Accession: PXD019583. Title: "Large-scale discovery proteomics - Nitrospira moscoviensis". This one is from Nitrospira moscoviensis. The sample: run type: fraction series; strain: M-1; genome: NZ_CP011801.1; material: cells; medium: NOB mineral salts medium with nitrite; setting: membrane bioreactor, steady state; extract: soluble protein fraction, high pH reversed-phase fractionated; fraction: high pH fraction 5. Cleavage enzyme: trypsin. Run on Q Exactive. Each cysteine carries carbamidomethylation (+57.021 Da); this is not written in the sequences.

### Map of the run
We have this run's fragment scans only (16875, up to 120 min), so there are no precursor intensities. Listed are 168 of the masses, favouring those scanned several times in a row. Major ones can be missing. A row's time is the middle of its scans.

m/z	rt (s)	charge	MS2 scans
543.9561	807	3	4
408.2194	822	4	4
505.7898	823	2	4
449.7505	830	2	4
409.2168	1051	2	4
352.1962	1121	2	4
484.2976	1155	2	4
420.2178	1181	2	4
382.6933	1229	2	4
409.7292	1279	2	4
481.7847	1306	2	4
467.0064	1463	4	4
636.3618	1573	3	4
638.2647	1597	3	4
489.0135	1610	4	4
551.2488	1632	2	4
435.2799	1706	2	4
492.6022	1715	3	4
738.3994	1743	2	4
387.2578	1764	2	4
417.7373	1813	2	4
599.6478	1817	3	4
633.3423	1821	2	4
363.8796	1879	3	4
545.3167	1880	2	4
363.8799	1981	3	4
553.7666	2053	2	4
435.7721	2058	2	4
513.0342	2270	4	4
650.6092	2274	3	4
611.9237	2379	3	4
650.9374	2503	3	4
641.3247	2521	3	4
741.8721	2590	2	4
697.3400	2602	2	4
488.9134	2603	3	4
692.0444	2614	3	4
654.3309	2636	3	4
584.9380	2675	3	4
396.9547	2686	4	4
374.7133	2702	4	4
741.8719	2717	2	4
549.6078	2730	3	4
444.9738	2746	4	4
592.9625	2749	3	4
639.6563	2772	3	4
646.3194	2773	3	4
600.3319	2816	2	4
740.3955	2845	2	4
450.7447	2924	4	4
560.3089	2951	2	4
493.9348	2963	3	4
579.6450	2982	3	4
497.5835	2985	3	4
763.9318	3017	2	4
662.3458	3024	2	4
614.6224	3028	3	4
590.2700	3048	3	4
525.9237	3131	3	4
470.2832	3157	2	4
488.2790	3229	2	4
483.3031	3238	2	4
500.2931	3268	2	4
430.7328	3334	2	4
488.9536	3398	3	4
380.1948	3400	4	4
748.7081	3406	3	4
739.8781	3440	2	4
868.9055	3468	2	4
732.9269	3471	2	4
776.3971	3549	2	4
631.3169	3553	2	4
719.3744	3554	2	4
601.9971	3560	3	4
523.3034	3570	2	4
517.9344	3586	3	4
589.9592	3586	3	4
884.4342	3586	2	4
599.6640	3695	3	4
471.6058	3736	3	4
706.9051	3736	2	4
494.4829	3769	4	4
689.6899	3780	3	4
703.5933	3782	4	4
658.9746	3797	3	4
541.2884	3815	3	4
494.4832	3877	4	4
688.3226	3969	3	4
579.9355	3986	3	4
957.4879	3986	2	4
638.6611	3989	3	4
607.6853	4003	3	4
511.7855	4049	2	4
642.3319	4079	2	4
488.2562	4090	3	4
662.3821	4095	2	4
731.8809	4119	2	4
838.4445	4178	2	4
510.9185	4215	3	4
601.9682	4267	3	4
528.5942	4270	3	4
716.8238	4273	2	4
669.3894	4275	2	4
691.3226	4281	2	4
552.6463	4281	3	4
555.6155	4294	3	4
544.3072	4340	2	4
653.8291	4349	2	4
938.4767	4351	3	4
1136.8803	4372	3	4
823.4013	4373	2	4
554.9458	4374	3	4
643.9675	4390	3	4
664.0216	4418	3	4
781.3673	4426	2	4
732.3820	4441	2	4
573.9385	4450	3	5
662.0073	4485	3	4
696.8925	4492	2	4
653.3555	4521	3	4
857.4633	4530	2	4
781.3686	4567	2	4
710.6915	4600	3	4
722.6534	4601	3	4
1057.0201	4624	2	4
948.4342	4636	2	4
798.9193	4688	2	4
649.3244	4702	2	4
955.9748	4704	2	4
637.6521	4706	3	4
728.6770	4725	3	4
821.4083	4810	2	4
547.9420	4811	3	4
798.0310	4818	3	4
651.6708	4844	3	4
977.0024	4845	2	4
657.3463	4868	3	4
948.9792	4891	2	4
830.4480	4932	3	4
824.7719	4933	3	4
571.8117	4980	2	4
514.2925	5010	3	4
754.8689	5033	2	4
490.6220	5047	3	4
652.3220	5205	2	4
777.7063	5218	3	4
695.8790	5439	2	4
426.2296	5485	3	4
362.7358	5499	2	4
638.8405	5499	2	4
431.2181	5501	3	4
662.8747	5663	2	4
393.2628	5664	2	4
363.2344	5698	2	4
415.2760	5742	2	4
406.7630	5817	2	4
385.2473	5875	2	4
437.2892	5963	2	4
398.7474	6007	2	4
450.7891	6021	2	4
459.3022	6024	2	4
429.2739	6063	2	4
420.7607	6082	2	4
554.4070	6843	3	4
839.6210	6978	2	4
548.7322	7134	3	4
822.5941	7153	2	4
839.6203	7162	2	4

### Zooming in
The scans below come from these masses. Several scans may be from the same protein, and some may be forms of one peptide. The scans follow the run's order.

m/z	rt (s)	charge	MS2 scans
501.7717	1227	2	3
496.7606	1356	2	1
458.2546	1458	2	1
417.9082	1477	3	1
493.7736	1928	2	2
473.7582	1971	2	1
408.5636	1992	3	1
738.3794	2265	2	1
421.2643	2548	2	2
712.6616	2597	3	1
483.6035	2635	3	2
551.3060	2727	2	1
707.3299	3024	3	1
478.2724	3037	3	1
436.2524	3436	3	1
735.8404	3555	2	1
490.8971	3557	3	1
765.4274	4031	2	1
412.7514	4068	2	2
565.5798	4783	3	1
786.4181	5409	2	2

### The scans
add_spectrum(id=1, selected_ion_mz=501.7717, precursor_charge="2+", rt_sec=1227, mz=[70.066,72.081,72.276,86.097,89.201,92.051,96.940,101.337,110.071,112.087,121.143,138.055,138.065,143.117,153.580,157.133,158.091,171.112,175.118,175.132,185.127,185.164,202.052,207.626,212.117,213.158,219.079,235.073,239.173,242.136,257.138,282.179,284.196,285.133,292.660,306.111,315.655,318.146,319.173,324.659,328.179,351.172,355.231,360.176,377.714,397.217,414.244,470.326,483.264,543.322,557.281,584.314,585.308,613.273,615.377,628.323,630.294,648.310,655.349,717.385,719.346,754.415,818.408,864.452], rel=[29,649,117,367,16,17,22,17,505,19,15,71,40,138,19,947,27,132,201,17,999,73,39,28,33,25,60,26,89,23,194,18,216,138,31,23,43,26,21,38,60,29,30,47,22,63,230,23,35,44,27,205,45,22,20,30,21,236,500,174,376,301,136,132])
Peak labels: y1 +R 175.118 | y4 +PAA 414.244 | y6 +M[Oxidation]S 648.310 | y6(2+) 324.659 | y7 +A 719.346 | y7(2+) 360.176 | y8 +V 818.408 | b2 +AL 185.127 | b3 +V 284.196 | b4 +A 355.231 | y1-NH3 158.091 | y4-NH3 397.217 | y5-H2O 483.264 | y5-H2O(2+) 242.136 | y6-CH4SO 584.314 | y6-H2O 630.294 | y6-CH4SO(2+) 292.660 | y6-H2O(2+) 315.655 | y7-CH4SO 655.349 | y7-CH4SO(2+) 328.179 | y7-H2O(2+) 351.172 | y8-CH4SO 754.415 | a2 157.133 | int. VA-CO 143.117 | int. VA 171.112 | int. LV-CO 185.164 | int. LV 213.158 | int. AM[Oxidation] 219.079 | int. M[Oxidation]S 235.073 | int. AM[Oxidation]S 306.111 | int. VAM[Oxidation] 318.146 | immonium P 70.066 | immonium V 72.081 | immonium L/I 86.097 | immonium R-NH3 112.087
Candidates:
1) ALVAM[Oxidation]SPAAR (confidence 0.99)
Source protein: Small ribosomal subunit protein uS9 (rpsI, A0A0K2GB35)

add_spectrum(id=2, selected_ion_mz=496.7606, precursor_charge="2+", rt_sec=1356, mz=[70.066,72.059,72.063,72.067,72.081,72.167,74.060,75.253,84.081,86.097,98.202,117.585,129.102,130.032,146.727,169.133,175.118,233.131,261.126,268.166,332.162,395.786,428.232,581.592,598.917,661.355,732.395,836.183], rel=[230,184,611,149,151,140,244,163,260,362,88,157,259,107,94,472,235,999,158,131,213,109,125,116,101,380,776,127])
Peak labels: y1 +R 175.118 | y7 661.355 | y8 +A 732.395 | b2 +M[Oxidation]I 261.126 | b3 +A 332.162 | b3-CH4SO 268.166 | a2 233.131 | immonium T 74.060 | immonium L/I 86.097
Candidates:
1) M[Oxidation]IAGTGLASR (confidence 0.90)
Source protein: Pseudouridine synthase (rluB, A0A0K2G9Z3)

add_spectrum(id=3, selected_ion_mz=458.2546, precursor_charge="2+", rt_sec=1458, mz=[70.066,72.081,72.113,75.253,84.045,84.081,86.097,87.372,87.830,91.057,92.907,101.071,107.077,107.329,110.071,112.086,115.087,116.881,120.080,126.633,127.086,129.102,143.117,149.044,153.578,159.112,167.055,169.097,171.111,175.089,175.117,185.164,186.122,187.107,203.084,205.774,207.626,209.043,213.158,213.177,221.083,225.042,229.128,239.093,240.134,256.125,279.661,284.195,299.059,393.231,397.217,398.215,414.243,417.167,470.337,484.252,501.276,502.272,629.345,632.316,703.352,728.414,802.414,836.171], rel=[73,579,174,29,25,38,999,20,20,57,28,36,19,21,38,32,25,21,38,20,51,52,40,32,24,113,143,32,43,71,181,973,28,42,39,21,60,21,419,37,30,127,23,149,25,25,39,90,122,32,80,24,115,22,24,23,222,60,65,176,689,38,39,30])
Relative to scan 1, this peptide measures about 87.03 Da lighter. The peaks in common include that scan's y1 and y4. Moved by the same mass: scan 1's y7 to 632.316 (y6 here).
Peak labels: y1 +R 175.117 | y4 +PAA 414.243 | y4(2+) 207.626 | y5 +S 501.276 | y6 +M 632.316 | y7 +A 703.352 | y8 +V 802.414 | b2 +LV 213.158 | b3 +A 284.195 | b5 +MS 502.272 | y2-NH3 229.128 | y4-NH3 397.217 | b5-H2O 484.252 | a2 185.164 | int. VA-CO 143.117 | int. PA 169.097 | int. VA 171.111 | int. AM-CO 175.089 | int. AM 203.084 | int. PAA 240.134 | int. SPA 256.125 | immonium P 70.066 | immonium V 72.081 | immonium L/I 86.097 | immonium R-NH3 112.086
Candidates:
1) LVAMSPAAR (confidence 0.99)
Source protein: Small ribosomal subunit protein uS9 (rpsI, A0A0K2GB35)

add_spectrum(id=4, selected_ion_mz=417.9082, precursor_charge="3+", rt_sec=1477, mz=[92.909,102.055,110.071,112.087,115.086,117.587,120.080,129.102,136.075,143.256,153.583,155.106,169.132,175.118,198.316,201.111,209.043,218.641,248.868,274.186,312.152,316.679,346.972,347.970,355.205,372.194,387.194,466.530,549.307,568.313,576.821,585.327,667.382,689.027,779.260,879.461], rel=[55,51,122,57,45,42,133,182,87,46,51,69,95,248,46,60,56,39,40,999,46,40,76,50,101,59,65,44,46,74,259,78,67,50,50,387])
Peak labels: y1 +R 175.118 | y2 +V 274.186 | y5 +PVD 585.327 | y11(2+) 576.821 | b6 568.313 | b7 +V 667.382 | a2 129.102 | int. PVD 312.152 | int. TRP 355.205 | int. GGTR 372.194 | immonium R-NH3 112.087
Candidates:
1) VGGTRPVPVDVR (confidence 0.90)
Source protein: Nif-specific regulatory protein NifA (nifA, A0A0K2GIZ6)

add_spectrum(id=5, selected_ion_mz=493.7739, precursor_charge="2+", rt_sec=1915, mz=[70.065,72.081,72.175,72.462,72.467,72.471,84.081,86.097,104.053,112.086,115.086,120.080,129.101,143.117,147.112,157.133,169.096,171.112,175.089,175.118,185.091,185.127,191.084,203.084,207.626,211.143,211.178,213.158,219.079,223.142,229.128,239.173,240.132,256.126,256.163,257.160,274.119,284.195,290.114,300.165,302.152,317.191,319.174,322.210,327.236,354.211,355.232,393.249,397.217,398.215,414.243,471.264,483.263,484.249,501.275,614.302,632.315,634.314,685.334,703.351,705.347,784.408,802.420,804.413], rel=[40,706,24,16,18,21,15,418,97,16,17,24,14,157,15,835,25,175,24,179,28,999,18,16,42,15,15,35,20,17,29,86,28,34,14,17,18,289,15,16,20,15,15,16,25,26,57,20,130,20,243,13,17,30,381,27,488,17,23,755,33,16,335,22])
Compared with scan 1, the neutral mass is about 16.00 Da lighter. Shared peaks include scan 1's b2, b3, b4, y1 and y4. Moved by the same mass: that scan's y6 to 632.315, y7 to 703.351, y8 to 802.420.
Peak labels: y1 +R 175.118 | y3 +AA 317.191 | y4 +P 414.243 | y5 +S 501.275 | y6 +M 632.315 | y7 +A 703.351 | y8 +V 802.420 | b2 +AL 185.127 | b3 +V 284.195 | b4 +A 355.232 | y2-NH3 229.128 | y3-NH3 300.165 | y4-NH3 397.217 | y5-H2O 483.263 | y5-NH3 484.249 | y6-H2O 614.302 | y7-H2O 685.334 | y8-H2O 784.408 | a2 157.133 | a4 327.236 | int. VA-CO 143.117 | int. PA 169.096 | int. VA 171.112 | int. AM-CO 175.089 | int. SP 185.091 | int. MS-CO 191.084 | int. AM 203.084 | int. LV 213.158 | int. MS 219.079 | int. PAA 240.132 | int. SPA 256.126 | int. AMS 290.114 | int. VAM 302.152 | immonium P 70.065 | immonium V 72.081 | immonium L/I 86.097 | immonium M 104.053 | immonium R-NH3 112.086
Candidates:
1) ALVAMSPAAR (confidence 0.99)
Source protein: Small ribosomal subunit protein uS9 (rpsI, A0A0K2GB35)

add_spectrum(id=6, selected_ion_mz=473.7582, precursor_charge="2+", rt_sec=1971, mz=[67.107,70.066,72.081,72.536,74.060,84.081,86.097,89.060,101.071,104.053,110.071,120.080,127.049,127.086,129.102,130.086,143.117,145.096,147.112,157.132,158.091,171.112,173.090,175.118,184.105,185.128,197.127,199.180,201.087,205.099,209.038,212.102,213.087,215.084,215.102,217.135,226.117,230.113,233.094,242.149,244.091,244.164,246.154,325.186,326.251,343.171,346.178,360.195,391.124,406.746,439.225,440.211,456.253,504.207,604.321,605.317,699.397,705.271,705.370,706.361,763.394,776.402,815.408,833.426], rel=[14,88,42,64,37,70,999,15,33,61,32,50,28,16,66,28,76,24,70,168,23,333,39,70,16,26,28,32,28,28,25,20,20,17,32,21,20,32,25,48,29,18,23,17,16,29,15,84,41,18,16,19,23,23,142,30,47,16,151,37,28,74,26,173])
Peak labels: y1 +R 175.118 | y2 +A 246.154 | y3 +N 360.195 | y5 +ML 604.321 | y6 +T 705.370 | y7 +A 776.402 | y8 +G 833.426 | b2 +LG 171.112 | b3 +A 242.149 | y1-NH3 158.091 | y3-NH3 343.171 | y4-NH3 456.253 | y8-H2O 815.408 | b4-H2O 325.186 | a2 143.117 | int. AT-CO 145.096 | int. AT 173.090 | int. TM-CO 205.099 | int. GAT-H2O 212.102 | int. TM-H2O 215.084 | int. GAT 230.113 | int. TM 233.094 | int. TML 346.178 | immonium T 74.060 | immonium L/I 86.097 | immonium M 104.053
Candidates:
1) LGATMLNAR (confidence 0.99)
Source protein: O-methyltransferase, family 2:Generic methyltransferase (NITMOv2_1322, A0A0K2G9Y2)

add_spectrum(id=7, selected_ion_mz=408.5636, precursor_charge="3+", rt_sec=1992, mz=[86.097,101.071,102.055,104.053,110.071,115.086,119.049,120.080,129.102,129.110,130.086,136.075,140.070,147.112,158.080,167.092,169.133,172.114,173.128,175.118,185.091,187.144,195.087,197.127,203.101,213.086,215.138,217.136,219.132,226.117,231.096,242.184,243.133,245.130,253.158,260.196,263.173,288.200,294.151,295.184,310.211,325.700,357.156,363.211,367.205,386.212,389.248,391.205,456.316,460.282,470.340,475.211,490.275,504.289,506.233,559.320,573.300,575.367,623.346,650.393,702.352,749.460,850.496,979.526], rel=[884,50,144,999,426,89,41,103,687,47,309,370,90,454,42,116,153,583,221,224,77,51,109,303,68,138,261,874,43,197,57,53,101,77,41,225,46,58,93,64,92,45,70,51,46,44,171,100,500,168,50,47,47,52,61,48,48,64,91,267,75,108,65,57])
Peak labels: y1 +K 147.112 | y2 +I 260.196 | y4 +PV 456.316 | y6 +GH 650.393 | y6(2+) 325.700 | y7 +V 749.460 | y9(2+) +ET 490.275 | b2 +ML 245.130 | b4 +ET 475.211 | y1-H2O 129.102 | y1-NH3 130.086 | y2-H2O 242.184 | a2 217.136 | int. GH-CO 167.092 | int. PV-CO 169.133 | int. GH 195.087 | int. PV 197.127 | int. ET-CO 203.101 | int. ET-H2O 213.086 | int. LE-CO 215.138 | int. ET 231.096 | int. LE 243.133 | int. VGH 294.151 | int. PVI 310.211 | int. VGHP 391.205 | immonium L/I 86.097 | immonium E 102.055 | immonium M 104.053 | immonium H 110.071
Candidates:
1) MLETVGHPVIK (confidence 0.99)
Source protein: Pseudouridine synthase (rluB, A0A0K2G9Z3)

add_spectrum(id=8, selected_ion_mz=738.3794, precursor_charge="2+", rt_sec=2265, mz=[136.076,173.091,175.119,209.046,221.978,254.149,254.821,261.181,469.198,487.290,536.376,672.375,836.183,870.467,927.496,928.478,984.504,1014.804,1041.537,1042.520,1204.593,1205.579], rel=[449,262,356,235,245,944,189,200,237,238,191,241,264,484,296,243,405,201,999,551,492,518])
Peak labels: y1 +R 175.119 | y5 487.290 | y7 +GQ 672.375 | y9 +PT 870.467 | y10 +G 927.496 | y11 +G 984.504 | y12 +G 1041.537 | y13 +Y 1204.593 | b2 +AT 173.091 | b3-H2O 254.149 | immonium Y 136.076
Candidates:
1) ATVYGGGPTGQAGALR (confidence 0.99)
Source protein: Small ribosomal subunit protein uS9 (rpsI, A0A0K2GB35)

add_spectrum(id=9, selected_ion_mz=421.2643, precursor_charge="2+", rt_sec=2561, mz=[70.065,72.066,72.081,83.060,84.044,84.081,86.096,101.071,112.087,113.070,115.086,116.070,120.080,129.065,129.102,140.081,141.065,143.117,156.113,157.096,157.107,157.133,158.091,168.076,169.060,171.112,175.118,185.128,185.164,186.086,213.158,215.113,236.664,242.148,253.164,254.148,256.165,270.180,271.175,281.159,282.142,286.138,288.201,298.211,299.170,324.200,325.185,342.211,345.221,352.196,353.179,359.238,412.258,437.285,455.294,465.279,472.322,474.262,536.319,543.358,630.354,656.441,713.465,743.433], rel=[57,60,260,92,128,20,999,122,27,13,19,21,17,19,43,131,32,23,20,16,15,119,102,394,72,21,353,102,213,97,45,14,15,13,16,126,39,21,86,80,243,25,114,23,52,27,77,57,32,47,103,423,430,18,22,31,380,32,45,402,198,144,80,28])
Peak labels: y1 +R 175.118 | y2 +L 288.201 | y3 +A 359.238 | y4 +L 472.322 | y4(2+) 236.664 | y5 +A 543.358 | y6 +L 656.441 | y7 +G 713.465 | b2 +QG 186.086 | b3 +L 299.170 | y1-H2O 157.107 | y3-NH3 342.211 | y4-NH3 455.294 | b2-H2O 168.076 | b2-NH3 169.060 | b3-H2O 281.159 | b3-NH3 282.142 | b4-H2O 352.196 | b4-NH3 353.179 | b5-H2O 465.279 | b6-H2O 536.319 | a1 101.071 | a2 158.091 | a3 271.175 | precursor-H2O(2+) 412.258 | int. GL-CO 143.117 | int. LA-CO 157.133 | int. GL 171.112 | int. LA 185.128 | int. GLA 242.148 | int. ALA 256.165 | int. LAL 298.211 | immonium Q-NH3 84.044 | immonium L/I 86.096 | immonium R-NH3 112.087
Candidates:
1) QGLALALR (confidence 0.99)
Source protein: Appr-1-p processing enzyme family protein (NITMOv2_0033, A0A0K2G7B8)
Another precursor seems to contribute: VLGVELGR/2 at m/z 421.76, with b2 213.158 | b3 270.180 | y3 345.221 | y4 474.262 | y6 630.354 | y7 743.433

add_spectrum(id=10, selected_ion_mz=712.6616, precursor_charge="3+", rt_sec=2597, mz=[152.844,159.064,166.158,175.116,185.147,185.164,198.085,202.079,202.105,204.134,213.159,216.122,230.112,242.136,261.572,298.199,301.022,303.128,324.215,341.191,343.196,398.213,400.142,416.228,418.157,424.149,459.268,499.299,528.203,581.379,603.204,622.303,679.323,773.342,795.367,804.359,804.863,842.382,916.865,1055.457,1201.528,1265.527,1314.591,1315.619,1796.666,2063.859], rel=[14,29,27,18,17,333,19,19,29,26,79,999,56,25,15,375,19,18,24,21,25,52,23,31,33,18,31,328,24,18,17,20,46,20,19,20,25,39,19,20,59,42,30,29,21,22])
Peak labels: y2 +GK 204.134 | y3 +H 341.191 | y4 +G 398.213 | y6 +SH 622.303 | y7 +G 679.323 | y8 +Y 842.382 | y11 +FEM[Oxidation] 1265.527 | y14(2+) +TQI 804.359 | b2 +LV 213.159 | y11-CH4SO 1201.528 | y14-H2O(2+) 795.367 | a2 185.164 | int. SNT 303.128 | int. TQI 343.196 | int. DSNT 418.157 | int. FEM[Oxidation] 424.149 | y14(2+) iso1 804.863
Candidates:
1) LVDSNTQIFEM[Oxidation]YGSHGHGK (confidence 0.99)
Source protein: DUF1579 domain-containing protein (NITMOv2_0449, A0A0K2G7H0)

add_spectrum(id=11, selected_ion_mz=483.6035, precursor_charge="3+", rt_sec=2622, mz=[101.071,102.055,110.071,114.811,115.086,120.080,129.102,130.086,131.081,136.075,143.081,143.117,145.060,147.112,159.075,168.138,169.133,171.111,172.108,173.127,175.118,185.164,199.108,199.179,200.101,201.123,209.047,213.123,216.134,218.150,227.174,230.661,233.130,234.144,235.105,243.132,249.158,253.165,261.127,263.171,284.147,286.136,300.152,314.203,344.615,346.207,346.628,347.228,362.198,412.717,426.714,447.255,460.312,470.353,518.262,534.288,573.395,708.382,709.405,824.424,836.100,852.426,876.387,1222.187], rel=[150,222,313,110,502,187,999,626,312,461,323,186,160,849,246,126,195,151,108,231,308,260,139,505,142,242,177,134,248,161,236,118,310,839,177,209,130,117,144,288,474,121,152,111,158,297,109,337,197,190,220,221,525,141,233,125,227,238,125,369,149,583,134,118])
Peak labels: y1 +K 147.112 | y2 +S 234.144 | y3 +L 347.228 | y4 +L 460.312 | y4(2+) 230.661 | y5 +I 573.395 | b2 +M[Oxidation]I 261.127 | b4 +KE 518.262 | y1-H2O 129.102 | y1-NH3 130.086 | y2-H2O 216.134 | a2 233.130 | immonium E 102.055
Candidates:
1) M[Oxidation]IKEVSGDILLSK (confidence 0.99)
Source protein: Appr-1-p processing enzyme family protein (NITMOv2_0033, A0A0K2G7B8)

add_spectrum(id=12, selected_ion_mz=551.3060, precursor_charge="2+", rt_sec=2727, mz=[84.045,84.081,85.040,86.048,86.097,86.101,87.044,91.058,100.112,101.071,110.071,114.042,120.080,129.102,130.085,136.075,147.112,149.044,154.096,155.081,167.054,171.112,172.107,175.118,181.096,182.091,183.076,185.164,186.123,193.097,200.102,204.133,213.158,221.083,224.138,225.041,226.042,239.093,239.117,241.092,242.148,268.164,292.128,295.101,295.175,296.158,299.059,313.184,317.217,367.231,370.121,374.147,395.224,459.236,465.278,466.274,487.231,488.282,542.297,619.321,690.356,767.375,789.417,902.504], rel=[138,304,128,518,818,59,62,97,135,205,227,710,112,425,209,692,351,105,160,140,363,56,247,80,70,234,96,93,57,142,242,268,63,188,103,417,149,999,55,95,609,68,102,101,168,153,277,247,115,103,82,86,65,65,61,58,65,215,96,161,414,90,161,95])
Peak labels: y1 +K 147.112 | y2 +G 204.133 | y3 +L 317.217 | y5 +GN 488.282 | y6 +M 619.321 | y7 +A 690.356 | y8 +V 789.417 | y9 +L 902.504 | b2 +QA 200.102 | b3 +L 313.184 | y1-H2O 129.102 | y1-NH3 130.085 | y2-H2O 186.123 | b2-H2O 182.091 | b2-NH3 183.076 | b3-H2O 295.175 | b3-NH3 296.158 | b4-NH3 395.224 | b5-H2O 465.278 | b8-H2O 767.375 | a1 101.071 | a2 172.107 | precursor-H2O(2+) 542.297 | int. AMGN 374.147 | immonium Q-NH3 84.045 | immonium K-NH3 84.081 | immonium L/I 86.097
Candidates:
1) QALVAMGNLGK (confidence 0.99)
Source protein: HEAT repeat domain-containing protein (NITMOv2_0196, A0A0K2G6N6)

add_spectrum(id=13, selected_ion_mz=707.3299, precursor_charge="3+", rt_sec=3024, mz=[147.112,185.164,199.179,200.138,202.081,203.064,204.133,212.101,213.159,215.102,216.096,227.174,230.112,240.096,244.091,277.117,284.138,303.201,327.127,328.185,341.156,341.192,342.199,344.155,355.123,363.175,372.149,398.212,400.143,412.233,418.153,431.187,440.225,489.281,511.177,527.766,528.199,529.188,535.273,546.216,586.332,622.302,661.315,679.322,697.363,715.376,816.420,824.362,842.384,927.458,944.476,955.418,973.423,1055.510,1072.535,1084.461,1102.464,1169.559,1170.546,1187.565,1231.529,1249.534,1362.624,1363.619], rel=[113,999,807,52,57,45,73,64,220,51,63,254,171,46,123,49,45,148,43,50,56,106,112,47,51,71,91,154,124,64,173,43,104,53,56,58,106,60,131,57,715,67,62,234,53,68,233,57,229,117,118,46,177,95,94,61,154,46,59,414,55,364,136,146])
Relative to scan 10, the neutral mass is about 16.00 Da lighter. Recurring here: that scan's b2, y2, y3, y4, y6, y7 and y8. Moved by the same mass: scan 10's y11 to 1249.534.
Peak labels: y1 +K 147.112 | y2 +G 204.133 | y3 +H 341.192 | y4 +G 398.212 | y5 +H 535.273 | y6 +S 622.302 | y7 +G 679.322 | y8 +Y 842.384 | y9 +M 973.423 | y10 +E 1102.464 | y11 +F 1249.534 | y12 +I 1362.624 | b2 +LV 213.159 | b3 +D 328.185 | y7-H2O 661.315 | y9-H2O 955.418 | y10-H2O 1084.461 | y11-H2O 1231.529 | a2 185.164 | int. NTQ 344.155 | int. DSNT 418.153 | int. SNTQ 431.187 | y12 iso1 1363.619
Candidates:
1) LVDSNTQIFEMYGSHGHGK (confidence 0.99)
Source protein: DUF1579 domain-containing protein (NITMOv2_0449, A0A0K2G7H0)
Another precursor seems to contribute: IIDQQTEPWGVK/2 at m/z 707.37, with b2 227.174 | y3 303.201 | b3 342.199 | y4 489.281 | y5 586.332 | y6 715.376 | y7 816.420 | y8 944.476 | y9 1072.535 | y10 1187.565

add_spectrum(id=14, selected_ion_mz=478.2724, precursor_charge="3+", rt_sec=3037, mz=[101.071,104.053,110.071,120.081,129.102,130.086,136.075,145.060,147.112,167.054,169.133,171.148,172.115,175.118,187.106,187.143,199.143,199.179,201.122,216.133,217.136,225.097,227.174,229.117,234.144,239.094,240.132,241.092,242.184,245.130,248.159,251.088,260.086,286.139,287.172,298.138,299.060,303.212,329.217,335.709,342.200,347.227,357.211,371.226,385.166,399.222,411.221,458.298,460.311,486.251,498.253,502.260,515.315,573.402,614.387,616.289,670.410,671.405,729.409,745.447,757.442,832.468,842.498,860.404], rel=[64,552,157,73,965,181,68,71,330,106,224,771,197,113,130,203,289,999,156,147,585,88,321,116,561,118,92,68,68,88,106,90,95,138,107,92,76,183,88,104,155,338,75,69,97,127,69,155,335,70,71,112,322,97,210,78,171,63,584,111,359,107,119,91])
Against scan 11, this peptide measures about 15.99 Da lighter. Recurring here: scan 11's y1, y2, y3, y4 and y5. Moved by the same mass: that scan's b2 to 245.130, b4 to 502.260.
Peak labels: y1 +K 147.112 | y2 +S 234.144 | y3 +L 347.227 | y4 +L 460.311 | y5 +I 573.402 | y7 +GD 745.447 | y8 +S 832.468 | b2 +MI 245.130 | b4 +KE 502.260 | b8 860.404 | y1-H2O 129.102 | y1-NH3 130.086 | y2-H2O 216.133 | y3-H2O 329.217 | y6-H2O 670.410 | y6-NH3 671.405 | y6-H2O(2+) 335.709 | a2 217.136 | int. SGD 260.086 | int. GDI 286.139 | int. KEV 357.211 | int. IKE 371.226 | int. GDIL 399.222 | immonium M 104.053
Candidates:
1) MIKEVSGDILLSK (confidence 0.99)
Source protein: Appr-1-p processing enzyme family protein (NITMOv2_0033, A0A0K2G7B8)
Another precursor seems to contribute: LLDVGPLTK/2 at m/z 478.29, with b2 227.174 | y2 248.159 | b3 342.200 | y4 458.298 | y5 515.315 | y6 614.387 | y7 729.409 | y8 842.498

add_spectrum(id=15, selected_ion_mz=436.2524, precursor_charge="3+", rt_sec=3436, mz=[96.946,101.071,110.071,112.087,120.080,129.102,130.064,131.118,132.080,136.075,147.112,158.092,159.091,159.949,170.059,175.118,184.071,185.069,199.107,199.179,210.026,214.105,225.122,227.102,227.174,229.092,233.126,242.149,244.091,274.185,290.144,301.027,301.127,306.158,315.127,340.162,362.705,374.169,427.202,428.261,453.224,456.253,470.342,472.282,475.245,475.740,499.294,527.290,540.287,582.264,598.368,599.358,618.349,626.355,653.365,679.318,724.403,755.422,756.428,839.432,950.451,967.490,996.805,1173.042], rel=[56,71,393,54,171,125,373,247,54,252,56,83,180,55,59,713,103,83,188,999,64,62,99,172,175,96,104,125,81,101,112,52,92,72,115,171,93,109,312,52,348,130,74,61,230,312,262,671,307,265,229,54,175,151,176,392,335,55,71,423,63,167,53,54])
Peak labels: y1 +R 175.118 | y2 +D 290.144 | y3 +H 427.202 | y3(2+) 214.105 | y4 +L 540.287 | y5 +L 653.365 | y6 +A 724.403 | y6(2+) 362.705 | y7 +D 839.432 | y8 +Q 967.490 | b2 +LI 227.174 | y1-NH3 158.092 | y8-H2O(2+) 475.245 | a2 199.179 | int. IQ 242.149 | int. QD 244.091 | int. QDA 315.127 | immonium Q 101.071 | immonium H 110.071 | immonium R-NH3 112.087
Candidates:
1) LIIQDALLHDR (confidence 0.99)
Source protein: O-methyltransferase, family 2:Generic methyltransferase (NITMOv2_1322, A0A0K2G9Y2)
Another precursor seems to contribute: DRLAAVPEFMR/3 at m/z 435.56, with y2 306.158 | y3 453.224 | b4 456.253 | b5 527.290 | y4 582.264 | b6 626.355 | y5 679.318

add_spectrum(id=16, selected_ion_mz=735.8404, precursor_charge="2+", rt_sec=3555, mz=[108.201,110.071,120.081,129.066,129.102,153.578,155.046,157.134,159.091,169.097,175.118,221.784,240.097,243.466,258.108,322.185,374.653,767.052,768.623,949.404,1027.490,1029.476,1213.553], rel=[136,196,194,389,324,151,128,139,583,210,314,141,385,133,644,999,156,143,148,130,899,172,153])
Peak labels: y1 +R 175.118 | y2 +F 322.185 | y8 1027.490 | b2 +EQ 258.108 | b2-H2O 240.097 | int. PA 169.097 | immonium F 120.081 | immonium W 159.091
Candidates:
1) EQWPAMYKDFR (confidence 0.90)
Source protein: Appr-1-p processing enzyme family protein (NITMOv2_0033, A0A0K2G7B8)

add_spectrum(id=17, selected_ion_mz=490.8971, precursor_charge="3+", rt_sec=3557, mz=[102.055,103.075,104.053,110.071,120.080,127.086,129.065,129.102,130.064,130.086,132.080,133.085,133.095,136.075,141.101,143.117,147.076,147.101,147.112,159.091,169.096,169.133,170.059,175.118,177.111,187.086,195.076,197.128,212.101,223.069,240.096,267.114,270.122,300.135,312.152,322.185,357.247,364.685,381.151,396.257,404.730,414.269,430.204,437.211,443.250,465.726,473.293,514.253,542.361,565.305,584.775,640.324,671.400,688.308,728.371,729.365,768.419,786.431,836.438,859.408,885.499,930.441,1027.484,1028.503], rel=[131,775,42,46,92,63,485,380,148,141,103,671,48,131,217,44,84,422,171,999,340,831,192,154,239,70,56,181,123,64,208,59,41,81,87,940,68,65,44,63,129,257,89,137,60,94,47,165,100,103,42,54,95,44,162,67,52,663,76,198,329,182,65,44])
Same neutral mass as scan 16, at another charge and at about the same time. The peaks in common include scan 16's y1, y2 and y8.
Peak labels: y1 +R 175.118 | y2 +F 322.185 | y3 +D 437.211 | y4 +K 565.305 | y5 +Y 728.371 | y5(2+) 364.685 | y6 +M 859.408 | y6(2+) 430.204 | y7 +A 930.441 | y7(2+) 465.726 | y8 +P 1027.484 | y8(2+) 514.253 | b2-H2O 240.096 | a1 102.055 | int. PAM 300.135 | immonium M 104.053 | immonium F 120.080 | immonium Y 136.075 | immonium W 159.091
Candidates:
1) EQWPAMYKDFR (confidence 0.99)
Source protein: Appr-1-p processing enzyme family protein (NITMOv2_0033, A0A0K2G7B8)

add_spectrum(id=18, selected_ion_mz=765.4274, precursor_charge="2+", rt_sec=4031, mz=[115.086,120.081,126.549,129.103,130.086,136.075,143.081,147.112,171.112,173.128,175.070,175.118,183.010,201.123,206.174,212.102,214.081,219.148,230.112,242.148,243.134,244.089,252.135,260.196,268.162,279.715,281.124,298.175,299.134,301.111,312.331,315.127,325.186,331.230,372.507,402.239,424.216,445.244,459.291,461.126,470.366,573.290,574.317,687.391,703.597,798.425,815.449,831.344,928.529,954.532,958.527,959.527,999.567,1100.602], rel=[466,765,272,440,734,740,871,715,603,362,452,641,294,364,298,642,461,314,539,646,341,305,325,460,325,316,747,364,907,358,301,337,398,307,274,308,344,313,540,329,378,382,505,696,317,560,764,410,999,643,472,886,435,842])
Peak labels: y1 +K 147.112 | y2 +L 260.196 | y3 +A 331.230 | y4 +Q 459.291 | y5 +D 574.317 | y6 +L 687.391 | y7 +Q 815.449 | y8 +L 928.529 | y9 +A 999.567 | y10 +T 1100.602 | b2 +AA 143.081 | b3 +S 230.112 | y1-H2O 129.103 | y1-NH3 130.086 | y7-NH3 798.425 | b3-H2O 212.102 | b4-H2O 299.134 | a2 115.086 | int. DQA 315.127
Candidates:
1) AASSLTALQLDQALK (confidence 0.99)
Source protein: DNA polymerase III subunit delta (holA, A0A0K2GJ29)

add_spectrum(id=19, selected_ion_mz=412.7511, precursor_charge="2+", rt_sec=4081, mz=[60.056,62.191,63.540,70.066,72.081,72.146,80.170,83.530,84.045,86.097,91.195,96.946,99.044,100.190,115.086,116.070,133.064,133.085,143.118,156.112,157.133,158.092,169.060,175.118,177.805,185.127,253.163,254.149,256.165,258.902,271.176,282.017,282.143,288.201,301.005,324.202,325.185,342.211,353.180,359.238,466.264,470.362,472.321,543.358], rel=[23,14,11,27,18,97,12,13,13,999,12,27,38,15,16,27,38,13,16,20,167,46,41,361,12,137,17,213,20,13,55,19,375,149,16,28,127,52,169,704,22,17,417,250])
Relative to scan 9, the neutral mass is about 17.03 Da lighter. Recurring here: that scan's y1, y2, y3, y4 and y5. Shifted by that mass: scan 9's b2 to 169.060, b3 to 282.143.
Peak labels: y1 +R 175.118 | y2 +L 288.201 | y3 +A 359.238 | y4 +L 472.321 | y5 +A 543.358 | b2 +[Gln->pyro-Glu]-QG 169.060 | b3 +L 282.143 | b4 +A 353.180 | b5 +L 466.264 | y1-NH3 158.092 | y2-NH3 271.176 | y3-NH3 342.211 | a1 84.045 | a3 254.149 | a4 325.185 | int. LA-CO 157.133 | int. LA 185.127 | int. ALA 256.165 | immonium L/I 86.097
Candidates:
1) [Gln->pyro-Glu]-QGLALALR (confidence 0.99)
Source protein: Appr-1-p processing enzyme family protein (NITMOv2_0033, A0A0K2G7B8)

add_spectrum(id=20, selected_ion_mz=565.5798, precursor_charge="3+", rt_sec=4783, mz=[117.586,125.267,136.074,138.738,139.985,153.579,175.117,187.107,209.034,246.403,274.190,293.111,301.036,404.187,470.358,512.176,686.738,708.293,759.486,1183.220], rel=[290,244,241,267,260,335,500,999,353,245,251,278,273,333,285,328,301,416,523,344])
Peak labels: no assignments
Candidates: unknown

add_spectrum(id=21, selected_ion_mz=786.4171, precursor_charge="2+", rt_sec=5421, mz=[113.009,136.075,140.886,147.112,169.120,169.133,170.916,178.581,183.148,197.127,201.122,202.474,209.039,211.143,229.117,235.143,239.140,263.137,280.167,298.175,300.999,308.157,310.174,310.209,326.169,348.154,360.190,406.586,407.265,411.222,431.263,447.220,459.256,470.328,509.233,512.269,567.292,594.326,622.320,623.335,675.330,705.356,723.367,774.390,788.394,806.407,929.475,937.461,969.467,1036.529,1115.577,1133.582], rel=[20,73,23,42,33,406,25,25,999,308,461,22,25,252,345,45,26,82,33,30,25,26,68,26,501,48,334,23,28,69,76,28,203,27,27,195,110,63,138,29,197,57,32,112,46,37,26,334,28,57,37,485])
Peak labels: y1 +K 147.112 | y2 +Y 310.174 | y3 +T 411.222 | y4 +T 512.269 | y5 +Y 675.330 | y7 +YV 937.461 | y8 +V 1036.529 | y9 +P 1133.582 | y9(2+) 567.292 | b2 +DL 229.117 | b3 +P 326.169 | y9-H2O 1115.577 | b3-H2O 308.157 | a2 201.122 | a3 298.175 | int. PV-CO 169.133 | int. LP-CO 183.148 | int. PV 197.127 | int. LP 211.143 | int. VY-CO 235.143 | int. VY 263.137 | int. IPV 310.209 | int. PVY 360.190 | int. PIPV 407.265 | int. PVYV 459.256 | int. PVYVY 622.320 | int. PVYVYT 723.367 | immonium Y 136.075
Candidates:
1) DLPIPVYVYTTYK (confidence 0.99)
Source protein: Appr-1-p processing enzyme family protein (NITMOv2_0033, A0A0K2G7B8)

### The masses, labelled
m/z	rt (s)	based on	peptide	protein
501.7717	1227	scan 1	ALVAM[Oxidation]SPAAR	rpsI
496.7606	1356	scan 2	M[Oxidation]IAGTGLASR	rluB
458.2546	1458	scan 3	LVAMSPAAR	rpsI
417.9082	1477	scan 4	VGGTRPVPVDVR	nifA
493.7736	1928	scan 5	ALVAMSPAAR	rpsI
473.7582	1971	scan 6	LGATMLNAR	O-methyltransferase, family 2:Generic methyltransferase (A0A0K2G9Y2)
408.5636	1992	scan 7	MLETVGHPVIK	rluB
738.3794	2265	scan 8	ATVYGGGPTGQAGALR	rpsI
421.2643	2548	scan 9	QGLALALR	Appr-1-p processing enzyme family protein (A0A0K2G7B8)
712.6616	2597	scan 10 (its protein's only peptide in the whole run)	LVDSNTQIFEM[Oxidation]YGSHGHGK	DUF1579 domain-containing protein (A0A0K2G7H0) (rests on one peptide)
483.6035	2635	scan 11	M[Oxidation]IKEVSGDILLSK	Appr-1-p processing enzyme family protein (A0A0K2G7B8)
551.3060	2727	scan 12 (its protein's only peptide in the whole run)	QALVAMGNLGK	HEAT repeat domain-containing protein (A0A0K2G6N6) (rests on one peptide)
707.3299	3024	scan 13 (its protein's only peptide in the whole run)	LVDSNTQIFEMYGSHGHGK	DUF1579 domain-containing protein (A0A0K2G7H0) (rests on one peptide)
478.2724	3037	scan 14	MIKEVSGDILLSK	Appr-1-p processing enzyme family protein (A0A0K2G7B8)
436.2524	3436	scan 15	LIIQDALLHDR	O-methyltransferase, family 2:Generic methyltransferase (A0A0K2G9Y2)
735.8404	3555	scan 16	EQWPAMYKDFR	Appr-1-p processing enzyme family protein (A0A0K2G7B8)
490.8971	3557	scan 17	EQWPAMYKDFR	Appr-1-p processing enzyme family protein (A0A0K2G7B8)
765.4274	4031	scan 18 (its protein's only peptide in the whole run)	AASSLTALQLDQALK	holA (rests on one peptide)
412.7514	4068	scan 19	[Gln->pyro-Glu]-QGLALALR	Appr-1-p processing enzyme family protein (A0A0K2G7B8)
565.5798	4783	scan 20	no label	-
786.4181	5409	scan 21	DLPIPVYVYTTYK	Appr-1-p processing enzyme family protein (A0A0K2G7B8)

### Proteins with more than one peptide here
- Scans 1, 3, 5 and 8: 3 peptides of Small ribosomal subunit protein uS9 (rpsI, A0A0K2GB35). These scans cover residues 65-80 and 86-95 of its 130 residues.
- Scans 2 and 7: 2 peptides of Pseudouridine synthase (rluB, A0A0K2G9Z3). These scans cover residues 8-17 and 194-204 of its 281 residues.
- Scans 6 and 15: 2 peptides of O-methyltransferase, family 2:Generic methyltransferase (NITMOv2_1322, A0A0K2G9Y2). These scans cover residues 82-90 and 261-271 of its 355 residues.
- Scans 9, 11, 14, 16, 17, 19 and 21: 4 peptides of Appr-1-p processing enzyme family protein (NITMOv2_0033, A0A0K2G7B8). These scans cover residues 1-13, 29-47 and 141-153 of its 161 residues.